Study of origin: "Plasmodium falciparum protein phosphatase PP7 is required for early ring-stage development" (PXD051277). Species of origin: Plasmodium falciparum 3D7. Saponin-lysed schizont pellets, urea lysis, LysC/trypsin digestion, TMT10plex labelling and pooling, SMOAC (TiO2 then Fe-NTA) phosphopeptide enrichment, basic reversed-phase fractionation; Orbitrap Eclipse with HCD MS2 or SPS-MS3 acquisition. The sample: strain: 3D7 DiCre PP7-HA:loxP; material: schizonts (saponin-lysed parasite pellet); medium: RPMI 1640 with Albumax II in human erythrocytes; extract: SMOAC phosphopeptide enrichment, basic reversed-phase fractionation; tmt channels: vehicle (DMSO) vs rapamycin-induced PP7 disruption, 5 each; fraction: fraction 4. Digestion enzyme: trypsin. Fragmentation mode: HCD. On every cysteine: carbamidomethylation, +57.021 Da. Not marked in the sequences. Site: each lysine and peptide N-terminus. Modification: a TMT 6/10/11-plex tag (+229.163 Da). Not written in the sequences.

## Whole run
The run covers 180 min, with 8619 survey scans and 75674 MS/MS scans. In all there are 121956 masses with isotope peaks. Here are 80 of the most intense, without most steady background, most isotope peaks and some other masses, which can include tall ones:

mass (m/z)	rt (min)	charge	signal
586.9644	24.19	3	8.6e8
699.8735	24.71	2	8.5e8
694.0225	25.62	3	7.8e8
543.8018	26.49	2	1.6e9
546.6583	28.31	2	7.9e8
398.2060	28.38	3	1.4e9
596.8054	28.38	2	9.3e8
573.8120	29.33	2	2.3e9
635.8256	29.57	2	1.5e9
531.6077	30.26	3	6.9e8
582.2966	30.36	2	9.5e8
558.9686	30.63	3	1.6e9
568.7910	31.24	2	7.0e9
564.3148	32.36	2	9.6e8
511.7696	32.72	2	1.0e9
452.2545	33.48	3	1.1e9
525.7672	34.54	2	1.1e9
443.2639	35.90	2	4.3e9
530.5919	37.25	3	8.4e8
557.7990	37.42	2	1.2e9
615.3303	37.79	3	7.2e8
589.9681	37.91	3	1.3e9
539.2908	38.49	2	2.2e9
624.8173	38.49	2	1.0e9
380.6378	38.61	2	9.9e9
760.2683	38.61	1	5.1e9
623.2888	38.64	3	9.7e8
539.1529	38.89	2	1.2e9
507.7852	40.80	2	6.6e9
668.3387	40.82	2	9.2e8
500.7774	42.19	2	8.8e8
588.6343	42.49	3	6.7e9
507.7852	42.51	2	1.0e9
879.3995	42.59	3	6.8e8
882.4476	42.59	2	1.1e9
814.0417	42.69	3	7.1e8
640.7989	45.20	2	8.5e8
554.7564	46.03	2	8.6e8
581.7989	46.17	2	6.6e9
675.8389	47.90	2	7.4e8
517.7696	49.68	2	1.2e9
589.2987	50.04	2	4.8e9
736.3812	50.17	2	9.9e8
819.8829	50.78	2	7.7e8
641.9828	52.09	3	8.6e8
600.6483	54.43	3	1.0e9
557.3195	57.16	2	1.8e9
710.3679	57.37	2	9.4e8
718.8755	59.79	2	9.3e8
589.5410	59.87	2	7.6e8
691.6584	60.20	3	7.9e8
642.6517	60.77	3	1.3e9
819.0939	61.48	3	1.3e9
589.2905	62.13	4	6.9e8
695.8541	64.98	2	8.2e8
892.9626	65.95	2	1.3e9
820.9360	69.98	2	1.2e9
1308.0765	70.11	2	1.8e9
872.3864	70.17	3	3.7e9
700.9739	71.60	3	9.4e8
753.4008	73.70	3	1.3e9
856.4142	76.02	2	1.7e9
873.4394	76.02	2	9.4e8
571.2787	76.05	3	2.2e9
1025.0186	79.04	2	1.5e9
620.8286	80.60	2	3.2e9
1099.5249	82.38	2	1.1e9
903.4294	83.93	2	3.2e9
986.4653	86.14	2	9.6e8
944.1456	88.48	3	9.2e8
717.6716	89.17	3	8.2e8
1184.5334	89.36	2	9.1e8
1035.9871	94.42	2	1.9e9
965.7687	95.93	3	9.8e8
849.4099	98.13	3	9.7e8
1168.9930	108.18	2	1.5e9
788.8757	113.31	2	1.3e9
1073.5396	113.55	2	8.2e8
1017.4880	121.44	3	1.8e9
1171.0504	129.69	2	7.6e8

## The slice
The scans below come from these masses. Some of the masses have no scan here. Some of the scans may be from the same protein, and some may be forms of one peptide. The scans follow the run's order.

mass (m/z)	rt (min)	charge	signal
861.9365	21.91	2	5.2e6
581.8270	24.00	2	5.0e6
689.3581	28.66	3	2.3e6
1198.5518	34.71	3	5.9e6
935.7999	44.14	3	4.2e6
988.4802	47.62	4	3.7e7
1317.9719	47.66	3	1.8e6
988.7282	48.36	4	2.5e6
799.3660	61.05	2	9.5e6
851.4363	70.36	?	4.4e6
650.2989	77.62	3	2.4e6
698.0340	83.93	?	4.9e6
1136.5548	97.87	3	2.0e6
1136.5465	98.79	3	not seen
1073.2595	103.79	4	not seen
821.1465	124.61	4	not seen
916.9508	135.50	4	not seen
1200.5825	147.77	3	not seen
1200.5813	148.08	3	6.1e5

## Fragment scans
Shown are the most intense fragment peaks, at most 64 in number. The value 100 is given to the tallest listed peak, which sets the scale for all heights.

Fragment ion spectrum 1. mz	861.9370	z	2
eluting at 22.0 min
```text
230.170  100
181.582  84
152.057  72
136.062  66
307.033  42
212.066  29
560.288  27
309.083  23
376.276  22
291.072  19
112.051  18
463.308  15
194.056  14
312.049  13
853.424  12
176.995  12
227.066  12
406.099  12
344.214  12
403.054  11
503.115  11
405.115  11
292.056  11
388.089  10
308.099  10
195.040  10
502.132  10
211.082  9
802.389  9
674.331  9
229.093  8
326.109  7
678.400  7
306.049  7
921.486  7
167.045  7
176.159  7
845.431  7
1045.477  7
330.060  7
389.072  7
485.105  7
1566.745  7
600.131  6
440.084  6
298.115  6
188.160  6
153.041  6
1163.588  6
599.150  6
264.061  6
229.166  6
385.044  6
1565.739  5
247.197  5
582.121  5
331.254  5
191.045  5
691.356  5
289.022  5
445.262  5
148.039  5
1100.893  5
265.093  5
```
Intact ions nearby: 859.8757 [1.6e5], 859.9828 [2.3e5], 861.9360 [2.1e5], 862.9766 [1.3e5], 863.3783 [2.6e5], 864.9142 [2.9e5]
Ions assigned: 376.276 y1 | 463.308 y2 | 678.400 y4 | 921.486 y6 | 1163.588 y8 | 344.214 b1 | 445.262 b2 | 560.288 b3 | 674.331 b4 | 802.389 b5 | 1045.477 b7 | 853.424 parent-NH3²⁺ | 230.170 tag ion
Proposed peptides:
1) NTDNQNENTSK (prob. 90%)
From: Endoplasmic reticulum chaperone GRP170 (PF3D7_1344200, C0H5H0)

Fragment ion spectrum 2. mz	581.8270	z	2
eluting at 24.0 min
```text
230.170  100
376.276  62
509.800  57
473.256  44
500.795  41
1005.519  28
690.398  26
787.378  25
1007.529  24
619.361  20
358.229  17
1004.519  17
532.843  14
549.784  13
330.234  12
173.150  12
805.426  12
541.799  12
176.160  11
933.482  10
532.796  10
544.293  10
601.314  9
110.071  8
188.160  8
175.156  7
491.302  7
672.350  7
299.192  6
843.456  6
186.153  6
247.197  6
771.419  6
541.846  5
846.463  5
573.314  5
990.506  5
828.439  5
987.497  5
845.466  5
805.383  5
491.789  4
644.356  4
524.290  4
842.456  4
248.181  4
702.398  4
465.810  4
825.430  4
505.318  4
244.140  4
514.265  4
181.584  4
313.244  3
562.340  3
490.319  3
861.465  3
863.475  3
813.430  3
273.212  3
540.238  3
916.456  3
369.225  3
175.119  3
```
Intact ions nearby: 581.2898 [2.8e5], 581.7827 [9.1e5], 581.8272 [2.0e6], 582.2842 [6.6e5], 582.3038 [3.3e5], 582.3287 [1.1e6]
Ions assigned: 376.276 y1 | 491.302 y2 | 562.340 y3 | 619.361 y4 | 690.398 y5 | 805.426 y6 | 358.229 b1 | 473.256 b2 | 544.293 b3 | 601.314 b4 | 672.350 b5 | 787.378 b6 | 330.234 a1 | 644.356 a5 | 573.314 parent-NH3²⁺ | 230.170 tag ion
Proposed peptides:
1) QDAGADK (prob. 99%)
From: Endoplasmic reticulum chaperone GRP170 (PF3D7_1344200, C0H5H0)

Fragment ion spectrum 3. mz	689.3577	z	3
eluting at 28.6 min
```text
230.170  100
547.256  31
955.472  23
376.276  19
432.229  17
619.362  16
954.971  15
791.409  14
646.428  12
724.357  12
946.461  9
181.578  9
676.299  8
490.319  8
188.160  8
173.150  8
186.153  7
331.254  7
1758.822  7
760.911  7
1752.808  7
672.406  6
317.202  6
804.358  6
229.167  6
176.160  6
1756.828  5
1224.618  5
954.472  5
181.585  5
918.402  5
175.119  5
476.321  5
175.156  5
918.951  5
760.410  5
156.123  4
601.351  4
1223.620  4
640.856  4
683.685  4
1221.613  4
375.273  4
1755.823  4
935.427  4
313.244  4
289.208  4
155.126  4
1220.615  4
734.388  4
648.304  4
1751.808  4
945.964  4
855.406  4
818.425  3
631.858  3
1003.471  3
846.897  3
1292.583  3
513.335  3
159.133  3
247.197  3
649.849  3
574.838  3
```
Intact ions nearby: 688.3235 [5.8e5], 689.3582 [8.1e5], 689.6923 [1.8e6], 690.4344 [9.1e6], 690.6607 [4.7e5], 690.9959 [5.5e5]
Ions assigned: 376.276 y1 | 490.319 y2 | 619.362 y3 | 734.388 y4 | 791.409 y5 | 574.838 y6²⁺ | 631.858 y7²⁺ | 760.410 y9²⁺ | 317.202 b1 | 432.229 b2 | 547.256 b3 | 676.299 b4 | 804.358 b5 | 918.402 b6 | 724.357 b9²⁺ | 601.351 y3-H2O | 289.208 a1 | 648.304 a4 | 683.685 parent-NH3³⁺ | 230.170 tag ion | 760.911 y9²⁺ 13C
Proposed peptides:
1) SDDEQNKGDENK (prob. 99%)
From: Endoplasmic reticulum chaperone GRP170 (PF3D7_1344200, C0H5H0)

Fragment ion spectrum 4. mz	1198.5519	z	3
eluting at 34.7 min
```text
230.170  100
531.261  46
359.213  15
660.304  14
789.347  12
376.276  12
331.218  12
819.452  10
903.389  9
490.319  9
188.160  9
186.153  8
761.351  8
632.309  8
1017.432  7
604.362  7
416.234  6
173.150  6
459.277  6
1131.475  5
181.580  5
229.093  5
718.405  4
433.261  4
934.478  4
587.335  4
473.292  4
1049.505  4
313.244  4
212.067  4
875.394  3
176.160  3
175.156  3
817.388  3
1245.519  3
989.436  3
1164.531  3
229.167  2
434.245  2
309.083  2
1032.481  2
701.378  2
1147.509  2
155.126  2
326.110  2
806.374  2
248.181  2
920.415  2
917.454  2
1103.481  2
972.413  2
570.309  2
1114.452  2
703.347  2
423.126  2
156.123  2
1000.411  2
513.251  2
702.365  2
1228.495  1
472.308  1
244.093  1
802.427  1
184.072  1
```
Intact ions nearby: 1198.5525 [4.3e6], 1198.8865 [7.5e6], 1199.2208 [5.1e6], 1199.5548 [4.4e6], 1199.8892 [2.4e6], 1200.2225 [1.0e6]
Ions assigned: 376.276 y1 | 490.319 y2 | 604.362 y3 | 718.405 y4 | 819.452 y5 | 934.478 y6 | 1049.505 y7 | 1164.531 y8 | 359.213 b1 | 416.234 b2 | 531.261 b3 | 660.304 b4 | 789.347 b5 | 903.389 b6 | 1017.432 b7 | 1131.475 b8 | 1245.519 b9 | 472.308 y2-H2O | 473.292 y2-NH3 | 587.335 y3-NH3 | 701.378 y4-NH3 | 802.427 y5-NH3 | 917.454 y6-NH3 | 1032.481 y7-NH3 | 1147.509 y8-NH3 | 513.251 b3-H2O | 1000.411 b7-NH3 | 1114.452 b8-NH3 | 1228.495 b9-NH3 | 331.218 a1 | 632.309 a4 | 761.351 a5 | 875.394 a6 | 989.436 a7 | 1103.481 a8 | 229.093 internal NN | 244.093 internal EN | 702.365 internal NKDD | 703.347 internal KDDD | 230.170 tag ion
Proposed peptides:
1) EGDEENNNNNNNEEINKDDDTNNNK (prob. 99%)
From: Endoplasmic reticulum chaperone GRP170 (PF3D7_1344200, C0H5H0)

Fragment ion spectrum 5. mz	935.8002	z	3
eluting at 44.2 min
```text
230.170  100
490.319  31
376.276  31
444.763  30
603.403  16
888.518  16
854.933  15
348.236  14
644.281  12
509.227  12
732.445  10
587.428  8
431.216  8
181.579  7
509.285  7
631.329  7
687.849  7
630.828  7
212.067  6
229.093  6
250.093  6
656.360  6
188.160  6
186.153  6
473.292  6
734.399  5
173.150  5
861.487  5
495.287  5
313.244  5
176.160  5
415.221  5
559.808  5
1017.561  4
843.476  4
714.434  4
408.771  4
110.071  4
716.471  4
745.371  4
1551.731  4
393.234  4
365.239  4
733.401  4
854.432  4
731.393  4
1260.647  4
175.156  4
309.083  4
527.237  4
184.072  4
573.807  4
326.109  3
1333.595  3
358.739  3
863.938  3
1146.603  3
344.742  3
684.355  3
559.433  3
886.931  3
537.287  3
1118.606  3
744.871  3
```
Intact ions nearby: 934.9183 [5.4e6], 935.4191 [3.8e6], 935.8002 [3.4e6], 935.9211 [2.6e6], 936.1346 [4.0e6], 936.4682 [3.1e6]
Ions assigned: 376.276 y1 | 490.319 y2 | 603.403 y3 | 732.445 y4 | 861.487 y5 | 587.428 b1 | 716.471 b2 | 358.739 b2²⁺ | 888.518 b4 | 444.763 b4²⁺ | 1017.561 b5 | 509.285 b5²⁺ | 1146.603 b6 | 573.807 b6²⁺ | 1260.647 b7 | 630.828 b7²⁺ | 687.849 b8²⁺ | 744.871 b9²⁺ | 473.292 y2-NH3 | 714.434 y4-H2O | 843.476 y5-H2O | 559.433 a1 | 1118.606 a6 | 230.170 tag ion | 631.329 b7²⁺ 13C | 745.371 b9²⁺ 13C
Proposed peptides:
1) KEGDEENNNNNNNEEINK (prob. 99%)
From: Endoplasmic reticulum chaperone GRP170 (PF3D7_1344200, C0H5H0)

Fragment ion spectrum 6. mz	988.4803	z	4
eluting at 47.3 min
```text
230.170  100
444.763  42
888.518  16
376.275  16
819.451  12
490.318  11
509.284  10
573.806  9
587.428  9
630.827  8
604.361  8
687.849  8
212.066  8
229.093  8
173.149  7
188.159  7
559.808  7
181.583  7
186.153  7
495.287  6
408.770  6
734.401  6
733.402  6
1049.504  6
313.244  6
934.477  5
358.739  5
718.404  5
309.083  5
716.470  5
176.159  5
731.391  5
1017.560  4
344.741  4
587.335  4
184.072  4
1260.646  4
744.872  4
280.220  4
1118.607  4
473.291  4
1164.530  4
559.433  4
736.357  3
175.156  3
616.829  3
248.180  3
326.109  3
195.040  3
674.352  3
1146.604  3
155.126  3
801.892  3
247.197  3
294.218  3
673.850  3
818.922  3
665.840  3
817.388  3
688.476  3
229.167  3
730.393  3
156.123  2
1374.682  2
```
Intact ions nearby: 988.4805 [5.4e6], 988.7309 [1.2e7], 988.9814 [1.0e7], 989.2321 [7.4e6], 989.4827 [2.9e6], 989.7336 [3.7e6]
Relative to scan 4, the neutral mass is about 357.26 Da heavier. The peaks in common include that scan's y1, y2, y3, y4, y5, y6, y7 and y8. Shifted by that mass: scan 4's b1 to 716.470 (b2 here), b3 to 888.518 (b4 here), b4 to 1017.560 (b5 here), b5 to 1146.604 (b6 here), b6 to 1260.646 (b7 here).
Ions assigned: 376.275 y1 | 490.318 y2 | 604.361 y3 | 718.404 y4 | 819.451 y5 | 934.477 y6 | 1049.504 y7 | 1164.530 y8 | 587.428 b1 | 294.218 b1²⁺ | 716.470 b2 | 358.739 b2²⁺ | 888.518 b4 | 444.763 b4²⁺ | 1017.560 b5 | 509.284 b5²⁺ | 1146.604 b6 | 573.806 b6²⁺ | 1260.646 b7 | 630.827 b7²⁺ | 1374.682 b8 | 687.849 b8²⁺ | 744.872 b9²⁺ | 801.892 b10²⁺ | 473.291 y2-NH3 | 587.335 y3-NH3 | 736.357 b9-NH3²⁺ | 559.433 a1 | 688.476 a2 | 1118.607 a6 | 229.093 internal NN | 230.170 tag ion
Proposed peptides:
1) KEGDEENNNNNNNEEINKDDDTNNNK (prob. 99%)
From: Endoplasmic reticulum chaperone GRP170 (PF3D7_1344200, C0H5H0)

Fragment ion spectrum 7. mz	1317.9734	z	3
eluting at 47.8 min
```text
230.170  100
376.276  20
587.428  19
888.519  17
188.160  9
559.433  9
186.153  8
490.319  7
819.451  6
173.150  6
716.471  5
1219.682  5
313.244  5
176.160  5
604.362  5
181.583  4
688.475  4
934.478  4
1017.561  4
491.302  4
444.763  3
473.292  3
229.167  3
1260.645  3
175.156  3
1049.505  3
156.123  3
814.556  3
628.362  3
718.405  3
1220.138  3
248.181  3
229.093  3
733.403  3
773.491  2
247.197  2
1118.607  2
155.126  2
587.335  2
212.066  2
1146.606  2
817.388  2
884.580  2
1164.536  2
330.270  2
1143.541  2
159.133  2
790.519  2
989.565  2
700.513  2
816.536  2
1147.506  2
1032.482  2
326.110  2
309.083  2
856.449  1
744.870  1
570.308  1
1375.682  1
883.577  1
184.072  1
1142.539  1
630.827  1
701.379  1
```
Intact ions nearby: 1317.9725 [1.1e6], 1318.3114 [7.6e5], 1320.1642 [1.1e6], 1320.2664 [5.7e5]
Ions assigned: 376.276 y1 | 490.319 y2 | 604.362 y3 | 718.405 y4 | 819.451 y5 | 934.478 y6 | 1049.505 y7 | 1164.536 y8 | 587.428 b1 | 716.471 b2 | 773.491 b3 | 888.519 b4 | 444.763 b4²⁺ | 1017.561 b5 | 1146.606 b6 | 1260.645 b7 | 630.827 b7²⁺ | 744.870 b9²⁺ | 473.292 y2-NH3 | 587.335 y3-NH3 | 701.379 y4-NH3 | 1032.482 y7-NH3 | 1147.506 y8-NH3 | 559.433 a1 | 688.475 a2 | 989.565 a5 | 1118.607 a6 | 230.170 tag ion
Proposed peptides:
1) KEGDEENNNNNNNEEINKDDDTNNNK at M+1 (prob. 95%)
From: Endoplasmic reticulum chaperone GRP170 (PF3D7_1344200, C0H5H0)

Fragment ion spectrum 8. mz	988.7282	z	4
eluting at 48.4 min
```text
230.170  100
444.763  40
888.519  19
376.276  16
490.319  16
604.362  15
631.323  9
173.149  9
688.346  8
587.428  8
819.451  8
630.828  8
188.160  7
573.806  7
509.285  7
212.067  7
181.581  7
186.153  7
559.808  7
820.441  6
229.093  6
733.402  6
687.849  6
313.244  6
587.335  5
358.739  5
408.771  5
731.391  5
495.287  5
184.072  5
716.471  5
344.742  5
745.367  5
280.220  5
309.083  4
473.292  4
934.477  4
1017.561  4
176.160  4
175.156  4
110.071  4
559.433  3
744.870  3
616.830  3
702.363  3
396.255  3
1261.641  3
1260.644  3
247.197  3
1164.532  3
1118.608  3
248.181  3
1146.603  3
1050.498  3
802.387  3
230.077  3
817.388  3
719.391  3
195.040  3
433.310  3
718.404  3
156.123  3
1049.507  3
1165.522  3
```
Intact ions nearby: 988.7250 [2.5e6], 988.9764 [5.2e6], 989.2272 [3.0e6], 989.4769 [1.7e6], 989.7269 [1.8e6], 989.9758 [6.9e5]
Ions assigned: 376.276 y1 | 490.319 y2 | 604.362 y3 | 718.404 y4 | 819.451 y5 | 934.477 y6 | 1049.507 y7 | 1164.532 y8 | 587.428 b1 | 716.471 b2 | 358.739 b2²⁺ | 888.519 b4 | 444.763 b4²⁺ | 1017.561 b5 | 509.285 b5²⁺ | 1146.603 b6 | 573.806 b6²⁺ | 1260.644 b7 | 630.828 b7²⁺ | 687.849 b8²⁺ | 744.870 b9²⁺ | 802.387 b10²⁺ | 473.292 y2-NH3 | 587.335 y3-NH3 | 559.433 a1 | 1118.608 a6 | 229.093 internal NN | 230.077 internal NN(+0.98) | 702.363 internal NKDD | 230.170 tag ion | 688.346 b8²⁺ 13C | 745.367 b9²⁺ 13C | 1261.641 b7 13C
Proposed peptides:
1) KEGDEENNNN(+0.98)NNNEEINKDDDTNNNK (prob. 35%)
2) KEGDEENNN(+0.98)NNNNEEINKDDDTNNNK (prob. 20%)
3) KEGDEENNNNNNNEEINKDDDTNNNK at M+1 (prob. 10%)
4) KEGDEENN(+0.98)NNNNNEEINKDDDTNNNK (prob. 10%)
From: Endoplasmic reticulum chaperone GRP170 (PF3D7_1344200, C0H5H0), if the peptide is right

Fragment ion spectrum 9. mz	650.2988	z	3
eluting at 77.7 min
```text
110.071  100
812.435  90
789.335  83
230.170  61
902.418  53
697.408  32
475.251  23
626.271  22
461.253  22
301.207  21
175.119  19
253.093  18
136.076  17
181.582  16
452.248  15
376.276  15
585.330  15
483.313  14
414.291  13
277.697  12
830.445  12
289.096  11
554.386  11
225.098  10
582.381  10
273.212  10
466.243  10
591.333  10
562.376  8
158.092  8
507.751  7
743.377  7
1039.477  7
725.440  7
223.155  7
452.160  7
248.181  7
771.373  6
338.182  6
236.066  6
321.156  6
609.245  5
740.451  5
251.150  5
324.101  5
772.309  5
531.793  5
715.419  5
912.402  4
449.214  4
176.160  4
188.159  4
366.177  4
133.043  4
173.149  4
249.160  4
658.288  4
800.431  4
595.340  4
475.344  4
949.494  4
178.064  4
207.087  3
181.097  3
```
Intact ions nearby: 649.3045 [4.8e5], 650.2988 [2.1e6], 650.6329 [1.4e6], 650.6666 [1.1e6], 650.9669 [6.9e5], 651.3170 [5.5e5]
Ions assigned: 175.119 y1 | 338.182 y2 | 466.243 y3 | 626.271 y4 | 789.335 y5 | 902.418 y6 | 1039.477 y7 | 301.207 b1 | 414.291 b2 | 158.092 y1-NH3 | 321.156 y2-NH3 | 449.214 y3-NH3 | 609.245 y4-NH3 | 772.309 y5-NH3 | 483.313 b3-H3PO4 | 582.381 b4-H3PO4 | 697.408 b5-H3PO4 | 812.435 b6-H3PO4 | 949.494 b7-H3PO4 | 475.251 b7-H3PO4²⁺ | 531.793 b8-H3PO4²⁺ | 273.212 a1 | 223.155 internal HL-CO | 225.098 internal DH-CO | 251.150 internal HL | 253.093 internal DH | 289.096 internal CQ | 324.101 internal YC | 366.177 internal DHL | 452.160 internal YCQ | 110.071 imm(H) | 133.043 imm(C(cam)) | 136.076 imm(Y) | 230.170 tag ion
Proposed peptides:
1) ALS(+79.97)VDDHLYCQYR (prob. 99%)
From: 2-oxoisovalerate dehydrogenase subunit alpha (PF3D7_1312600, Q8IEJ6)

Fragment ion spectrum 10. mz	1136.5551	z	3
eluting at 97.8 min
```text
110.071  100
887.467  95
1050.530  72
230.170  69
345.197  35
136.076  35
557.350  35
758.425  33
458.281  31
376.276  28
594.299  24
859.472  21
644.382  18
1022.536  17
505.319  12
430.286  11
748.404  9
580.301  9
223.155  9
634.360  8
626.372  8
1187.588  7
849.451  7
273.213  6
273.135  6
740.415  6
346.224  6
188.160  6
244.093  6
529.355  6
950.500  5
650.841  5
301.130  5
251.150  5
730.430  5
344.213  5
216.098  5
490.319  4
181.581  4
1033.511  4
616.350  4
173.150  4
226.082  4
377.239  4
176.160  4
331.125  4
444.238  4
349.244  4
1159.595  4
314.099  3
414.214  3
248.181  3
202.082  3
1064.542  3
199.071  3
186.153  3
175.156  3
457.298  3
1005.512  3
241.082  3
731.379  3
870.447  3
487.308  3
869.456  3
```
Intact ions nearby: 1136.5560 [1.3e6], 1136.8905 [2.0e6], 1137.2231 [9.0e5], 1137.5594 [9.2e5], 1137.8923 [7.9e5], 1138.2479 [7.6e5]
Ions assigned: 376.276 y1 | 505.319 y2 | 634.360 y3 | 748.404 y4 | 849.451 y5 | 950.500 y6 | 1064.542 y7 | 345.197 b1 | 458.281 b2 | 557.350 b3 | 644.382 b4 | 758.425 b5 | 887.467 b6 | 1050.530 b7 | 1187.588 b8 | 594.299 b8²⁺ | 650.841 b9²⁺ | 487.308 y2-H2O | 616.350 y3-H2O | 731.379 y4-NH3 | 626.372 b4-H2O | 740.415 b5-H2O | 869.456 b6-H2O | 870.447 b6-NH3 | 1033.511 b7-NH3 | 430.286 a2 | 529.355 a3 | 730.430 a5 | 859.472 a6 | 1022.536 a7 | 1159.595 a8 | 202.082 internal SN | 216.098 internal NT | 223.155 internal HI-CO | 226.082 internal NE-H2O | 244.093 internal NE | 251.150 internal HI | 273.135 internal YH-CO | 301.130 internal YH | 331.125 internal SNE | 414.214 internal YHI | 110.071 imm(H) | 136.076 imm(Y) | 230.170 tag ion
Proposed peptides:
1) DIVSNEYHILVNTDEEENNTTNEEK (prob. 99%)
From: Endoplasmic reticulum chaperone GRP170 (PF3D7_1344200, C0H5H0)

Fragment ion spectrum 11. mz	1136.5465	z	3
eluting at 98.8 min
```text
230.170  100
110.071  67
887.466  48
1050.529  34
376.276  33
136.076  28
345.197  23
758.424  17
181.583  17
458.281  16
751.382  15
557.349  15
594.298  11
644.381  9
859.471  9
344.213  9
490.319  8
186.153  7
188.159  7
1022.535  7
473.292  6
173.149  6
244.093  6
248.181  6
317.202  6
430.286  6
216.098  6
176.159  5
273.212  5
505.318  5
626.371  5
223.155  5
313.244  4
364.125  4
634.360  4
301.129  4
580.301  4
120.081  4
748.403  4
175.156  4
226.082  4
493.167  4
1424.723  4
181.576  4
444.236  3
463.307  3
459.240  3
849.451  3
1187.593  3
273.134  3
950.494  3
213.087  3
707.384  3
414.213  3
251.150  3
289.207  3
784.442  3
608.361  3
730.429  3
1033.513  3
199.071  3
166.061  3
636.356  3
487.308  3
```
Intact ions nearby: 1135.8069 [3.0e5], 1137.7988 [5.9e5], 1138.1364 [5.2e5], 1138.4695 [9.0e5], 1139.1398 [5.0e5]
The same precursor as scan 10. Shared peaks include that scan's b8, b8²⁺, y1, y2, y3, y4, y5 and y6.
Ions assigned: 376.276 y1 | 505.318 y2 | 634.360 y3 | 748.403 y4 | 849.451 y5 | 950.494 y6 | 345.197 b1 | 458.281 b2 | 557.349 b3 | 644.381 b4 | 758.424 b5 | 887.466 b6 | 1050.529 b7 | 1187.593 b8 | 594.298 b8²⁺ | 707.384 b10²⁺ | 487.308 y2-H2O | 626.371 b4-H2O | 317.202 a1 | 430.286 a2 | 730.429 a5 | 859.471 a6 | 1022.535 a7 | 216.098 internal NT | 223.155 internal HI-CO | 226.082 internal NE-H2O | 244.093 internal NE | 251.150 internal HI | 273.134 internal YH-CO | 301.129 internal YH | 414.213 internal YHI | 110.071 imm(H) | 136.076 imm(Y) | 230.170 tag ion
Proposed peptides:
1) DIVSNEYHILVNTDEEENNTTNEEK (prob. 90%)
From: Endoplasmic reticulum chaperone GRP170 (PF3D7_1344200, C0H5H0)

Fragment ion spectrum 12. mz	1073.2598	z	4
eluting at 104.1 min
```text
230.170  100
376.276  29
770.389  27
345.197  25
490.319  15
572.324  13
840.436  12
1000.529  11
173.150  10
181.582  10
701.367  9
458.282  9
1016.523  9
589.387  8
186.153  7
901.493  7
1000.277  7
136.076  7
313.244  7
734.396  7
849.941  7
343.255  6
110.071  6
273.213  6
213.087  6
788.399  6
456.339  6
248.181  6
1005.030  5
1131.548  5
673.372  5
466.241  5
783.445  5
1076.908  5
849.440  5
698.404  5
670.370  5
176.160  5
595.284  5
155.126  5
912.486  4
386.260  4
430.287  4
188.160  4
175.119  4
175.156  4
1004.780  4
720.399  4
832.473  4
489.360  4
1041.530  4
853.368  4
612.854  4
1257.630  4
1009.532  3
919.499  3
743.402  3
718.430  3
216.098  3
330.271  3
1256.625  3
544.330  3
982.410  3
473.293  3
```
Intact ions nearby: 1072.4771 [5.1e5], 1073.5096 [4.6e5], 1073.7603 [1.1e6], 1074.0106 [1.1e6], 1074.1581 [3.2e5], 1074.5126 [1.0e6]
Ions assigned: none made
Proposed peptides: no reliable match

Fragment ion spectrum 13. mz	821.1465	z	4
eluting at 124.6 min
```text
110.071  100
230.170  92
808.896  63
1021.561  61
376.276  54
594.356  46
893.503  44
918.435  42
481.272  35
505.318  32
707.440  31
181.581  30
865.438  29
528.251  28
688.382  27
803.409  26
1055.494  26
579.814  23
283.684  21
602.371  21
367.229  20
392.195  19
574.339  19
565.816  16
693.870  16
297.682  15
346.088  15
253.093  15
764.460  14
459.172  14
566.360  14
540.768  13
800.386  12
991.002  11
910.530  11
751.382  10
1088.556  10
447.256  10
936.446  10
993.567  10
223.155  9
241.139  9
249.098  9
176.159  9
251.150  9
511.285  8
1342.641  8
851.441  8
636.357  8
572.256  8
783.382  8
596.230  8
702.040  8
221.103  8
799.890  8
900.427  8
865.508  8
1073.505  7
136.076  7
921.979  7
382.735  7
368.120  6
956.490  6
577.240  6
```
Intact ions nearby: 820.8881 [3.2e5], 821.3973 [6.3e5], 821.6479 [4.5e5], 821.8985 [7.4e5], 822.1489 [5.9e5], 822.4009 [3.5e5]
Ions assigned: none made
Proposed peptides: unknown

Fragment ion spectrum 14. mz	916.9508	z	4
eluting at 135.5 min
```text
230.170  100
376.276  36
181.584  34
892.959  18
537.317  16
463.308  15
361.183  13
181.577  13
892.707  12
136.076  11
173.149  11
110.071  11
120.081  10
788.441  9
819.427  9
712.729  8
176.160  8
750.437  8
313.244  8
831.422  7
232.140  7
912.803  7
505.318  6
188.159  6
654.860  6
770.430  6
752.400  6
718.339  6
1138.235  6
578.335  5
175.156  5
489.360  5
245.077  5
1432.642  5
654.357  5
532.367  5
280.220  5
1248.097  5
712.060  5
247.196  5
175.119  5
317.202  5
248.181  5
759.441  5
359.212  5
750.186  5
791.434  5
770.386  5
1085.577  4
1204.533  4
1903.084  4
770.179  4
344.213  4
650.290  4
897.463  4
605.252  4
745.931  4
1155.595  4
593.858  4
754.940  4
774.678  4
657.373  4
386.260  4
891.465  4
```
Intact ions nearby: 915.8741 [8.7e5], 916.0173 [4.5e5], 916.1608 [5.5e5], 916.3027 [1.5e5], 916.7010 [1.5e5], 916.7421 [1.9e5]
Ions assigned: 175.119 y1 | 232.140 y2 | 361.183 y3 | 605.252 y5 | 718.339 y6 | 831.422 y7 | 1204.533 y10 | 1432.642 y12 | 537.317 b5²⁺ | 593.858 b6²⁺ | 136.076 imm(Y) | 230.170 tag ion
Proposed peptides:
1) KLEEDLESNKY(+79.97)DIDEEDLLEDEGR at M+1 (prob. 80%)
2) KLEEDLES(+79.97)NKYDIDEEDLLEDEGR at M+1 (prob. 10%)
From: DNA replication licensing factor MCM2 (PF3D7_1417800, Q8ILR7)

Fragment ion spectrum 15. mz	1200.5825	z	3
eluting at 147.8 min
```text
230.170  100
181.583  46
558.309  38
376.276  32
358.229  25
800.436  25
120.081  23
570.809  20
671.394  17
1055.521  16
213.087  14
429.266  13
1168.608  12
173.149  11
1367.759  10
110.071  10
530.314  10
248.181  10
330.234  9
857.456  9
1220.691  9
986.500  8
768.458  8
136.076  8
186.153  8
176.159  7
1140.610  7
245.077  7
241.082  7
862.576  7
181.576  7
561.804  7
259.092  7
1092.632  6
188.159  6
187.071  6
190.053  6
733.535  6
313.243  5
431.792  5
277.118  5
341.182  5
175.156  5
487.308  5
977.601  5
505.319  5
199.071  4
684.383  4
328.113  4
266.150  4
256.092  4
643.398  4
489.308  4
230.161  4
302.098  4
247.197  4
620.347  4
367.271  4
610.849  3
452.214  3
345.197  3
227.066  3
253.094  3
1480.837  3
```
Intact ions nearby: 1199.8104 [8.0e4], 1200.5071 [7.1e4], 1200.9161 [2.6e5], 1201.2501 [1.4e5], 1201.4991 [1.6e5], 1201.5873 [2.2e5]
Ions assigned: 376.276 y1 | 733.535 y2 | 367.271 y2²⁺ | 862.576 y3 | 431.792 y3²⁺ | 977.601 y4 | 489.308 y4²⁺ | 1092.632 y5 | 1220.691 y7 | 610.849 y7²⁺ | 1367.759 y8 | 684.383 y8²⁺ | 1480.837 y9 | 358.229 b1 | 429.266 b2 | 558.309 b3 | 671.394 b4 | 800.436 b5 | 857.456 b6 | 986.500 b7 | 1055.521 b8-H3PO4 | 1168.608 b9-H3PO4 | 330.234 a1 | 530.314 a3 | 643.398 a4 | 187.071 internal EG | 227.066 internal ED-H2O | 241.082 internal EE-H2O | 245.077 internal ED | 259.092 internal EE | 277.118 internal FE | 302.098 internal DEG | 487.308 internal EK | 120.081 imm(F) | 230.170 tag ion
Proposed peptides:
1) QAELEGES(+79.97)LFEEDEGFIFGADDEKK (prob. 99%)
From: DNA replication licensing factor MCM2 (PF3D7_1417800, Q8ILR7)

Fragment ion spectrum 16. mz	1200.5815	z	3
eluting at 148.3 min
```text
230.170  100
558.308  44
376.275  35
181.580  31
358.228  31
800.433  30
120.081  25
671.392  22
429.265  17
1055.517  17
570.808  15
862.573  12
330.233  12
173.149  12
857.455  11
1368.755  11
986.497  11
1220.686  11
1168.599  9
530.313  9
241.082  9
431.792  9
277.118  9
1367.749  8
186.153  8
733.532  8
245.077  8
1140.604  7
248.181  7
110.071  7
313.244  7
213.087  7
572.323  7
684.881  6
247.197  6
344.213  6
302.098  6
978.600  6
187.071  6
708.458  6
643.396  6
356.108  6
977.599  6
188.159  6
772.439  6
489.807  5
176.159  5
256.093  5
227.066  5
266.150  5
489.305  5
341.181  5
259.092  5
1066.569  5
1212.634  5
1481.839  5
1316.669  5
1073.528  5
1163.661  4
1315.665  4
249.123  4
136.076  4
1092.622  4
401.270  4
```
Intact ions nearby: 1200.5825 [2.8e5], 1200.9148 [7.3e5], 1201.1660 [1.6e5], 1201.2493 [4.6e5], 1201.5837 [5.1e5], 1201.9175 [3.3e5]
Same precursor as scan 15. The peaks in common include that scan's y2, y3, y3²⁺, y4, y4²⁺, y5, y7 and y8.
Ions assigned: 376.275 y1 | 733.532 y2 | 862.573 y3 | 431.792 y3²⁺ | 977.599 y4 | 489.305 y4²⁺ | 1092.622 y5 | 1163.661 y6 | 1220.686 y7 | 1367.749 y8 | 358.228 b1 | 429.265 b2 | 558.308 b3 | 671.392 b4 | 800.433 b5 | 857.455 b6 | 986.497 b7 | 1055.517 b8-H3PO4 | 1168.599 b9-H3PO4 | 1315.665 b10-H3PO4 | 330.233 a1 | 401.270 a2 | 530.313 a3 | 643.396 a4 | 772.439 a5 | 187.071 internal EG | 227.066 internal ED-H2O | 241.082 internal EE-H2O | 245.077 internal ED | 249.123 internal FE-CO | 259.092 internal EE | 277.118 internal FE | 302.098 internal DEG | 120.081 imm(F) | 230.170 tag ion | 489.807 y4²⁺ 13C | 978.600 y4 13C | 1316.669 b10-H3PO4 13C | 1368.755 y8 13C
Proposed peptides:
1) QAELEGES(+79.97)LFEEDEGFIFGADDEKK (prob. 99%)
From: DNA replication licensing factor MCM2 (PF3D7_1417800, Q8ILR7)

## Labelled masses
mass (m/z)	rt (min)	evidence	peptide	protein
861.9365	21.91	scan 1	NTDNQNENTSK	Endoplasmic reticulum chaperone GRP170 (C0H5H0)
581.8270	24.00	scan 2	QDAGADK	Endoplasmic reticulum chaperone GRP170 (C0H5H0)
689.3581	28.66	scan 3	SDDEQNKGDENK	Endoplasmic reticulum chaperone GRP170 (C0H5H0)
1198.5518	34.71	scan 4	EGDEENNNNNNNEEINKDDDTNNNK	Endoplasmic reticulum chaperone GRP170 (C0H5H0)
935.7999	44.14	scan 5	KEGDEENNNNNNNEEINK	Endoplasmic reticulum chaperone GRP170 (C0H5H0)
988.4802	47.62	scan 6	KEGDEENNNNNNNEEINKDDDTNNNK	Endoplasmic reticulum chaperone GRP170 (C0H5H0)
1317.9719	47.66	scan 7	KEGDEENNNNNNNEEINKDDDTNNNK at M+1	Endoplasmic reticulum chaperone GRP170 (C0H5H0)
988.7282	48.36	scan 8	KEGDEENNNN(+0.98)NNNEEINKDDDTNNNK (only a guess)	Endoplasmic reticulum chaperone GRP170 (C0H5H0), if the peptide is right
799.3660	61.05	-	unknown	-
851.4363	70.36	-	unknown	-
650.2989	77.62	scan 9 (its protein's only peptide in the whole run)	ALS(+79.97)VDDHLYCQYR	2-oxoisovalerate dehydrogenase subunit alpha (Q8IEJ6) (rests on one peptide)
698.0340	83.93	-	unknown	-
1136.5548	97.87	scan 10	DIVSNEYHILVNTDEEENNTTNEEK	Endoplasmic reticulum chaperone GRP170 (C0H5H0)
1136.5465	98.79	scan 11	DIVSNEYHILVNTDEEENNTTNEEK	Endoplasmic reticulum chaperone GRP170 (C0H5H0)
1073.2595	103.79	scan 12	unknown	-
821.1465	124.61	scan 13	unknown	-
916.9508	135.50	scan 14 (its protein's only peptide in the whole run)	KLEEDLESNKY(+79.97)DIDEEDLLEDEGR at M+1 (site uncertain)	DNA replication licensing factor MCM2 (Q8ILR7) (rests on one peptide)
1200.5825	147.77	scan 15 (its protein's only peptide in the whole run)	QAELEGES(+79.97)LFEEDEGFIFGADDEKK	DNA replication licensing factor MCM2 (Q8ILR7) (rests on one peptide)
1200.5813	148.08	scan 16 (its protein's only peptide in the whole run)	QAELEGES(+79.97)LFEEDEGFIFGADDEKK	DNA replication licensing factor MCM2 (Q8ILR7) (rests on one peptide)

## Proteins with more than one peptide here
- Scans 1, 2, 3, 4, 5, 6, 7, 10 and 11: 7 peptides of Endoplasmic reticulum chaperone GRP170 (PF3D7_1344200, C0H5H0). These scans cover residues 458-482, 581-618 and 863-880 of its 932 residues. Scan 8 may belong here too.
- Scans 14, 15 and 16: 2 peptides of DNA replication licensing factor MCM2 (PF3D7_1417800, Q8ILR7). These scans cover residues 6-29 and 36-60 of its 971 residues.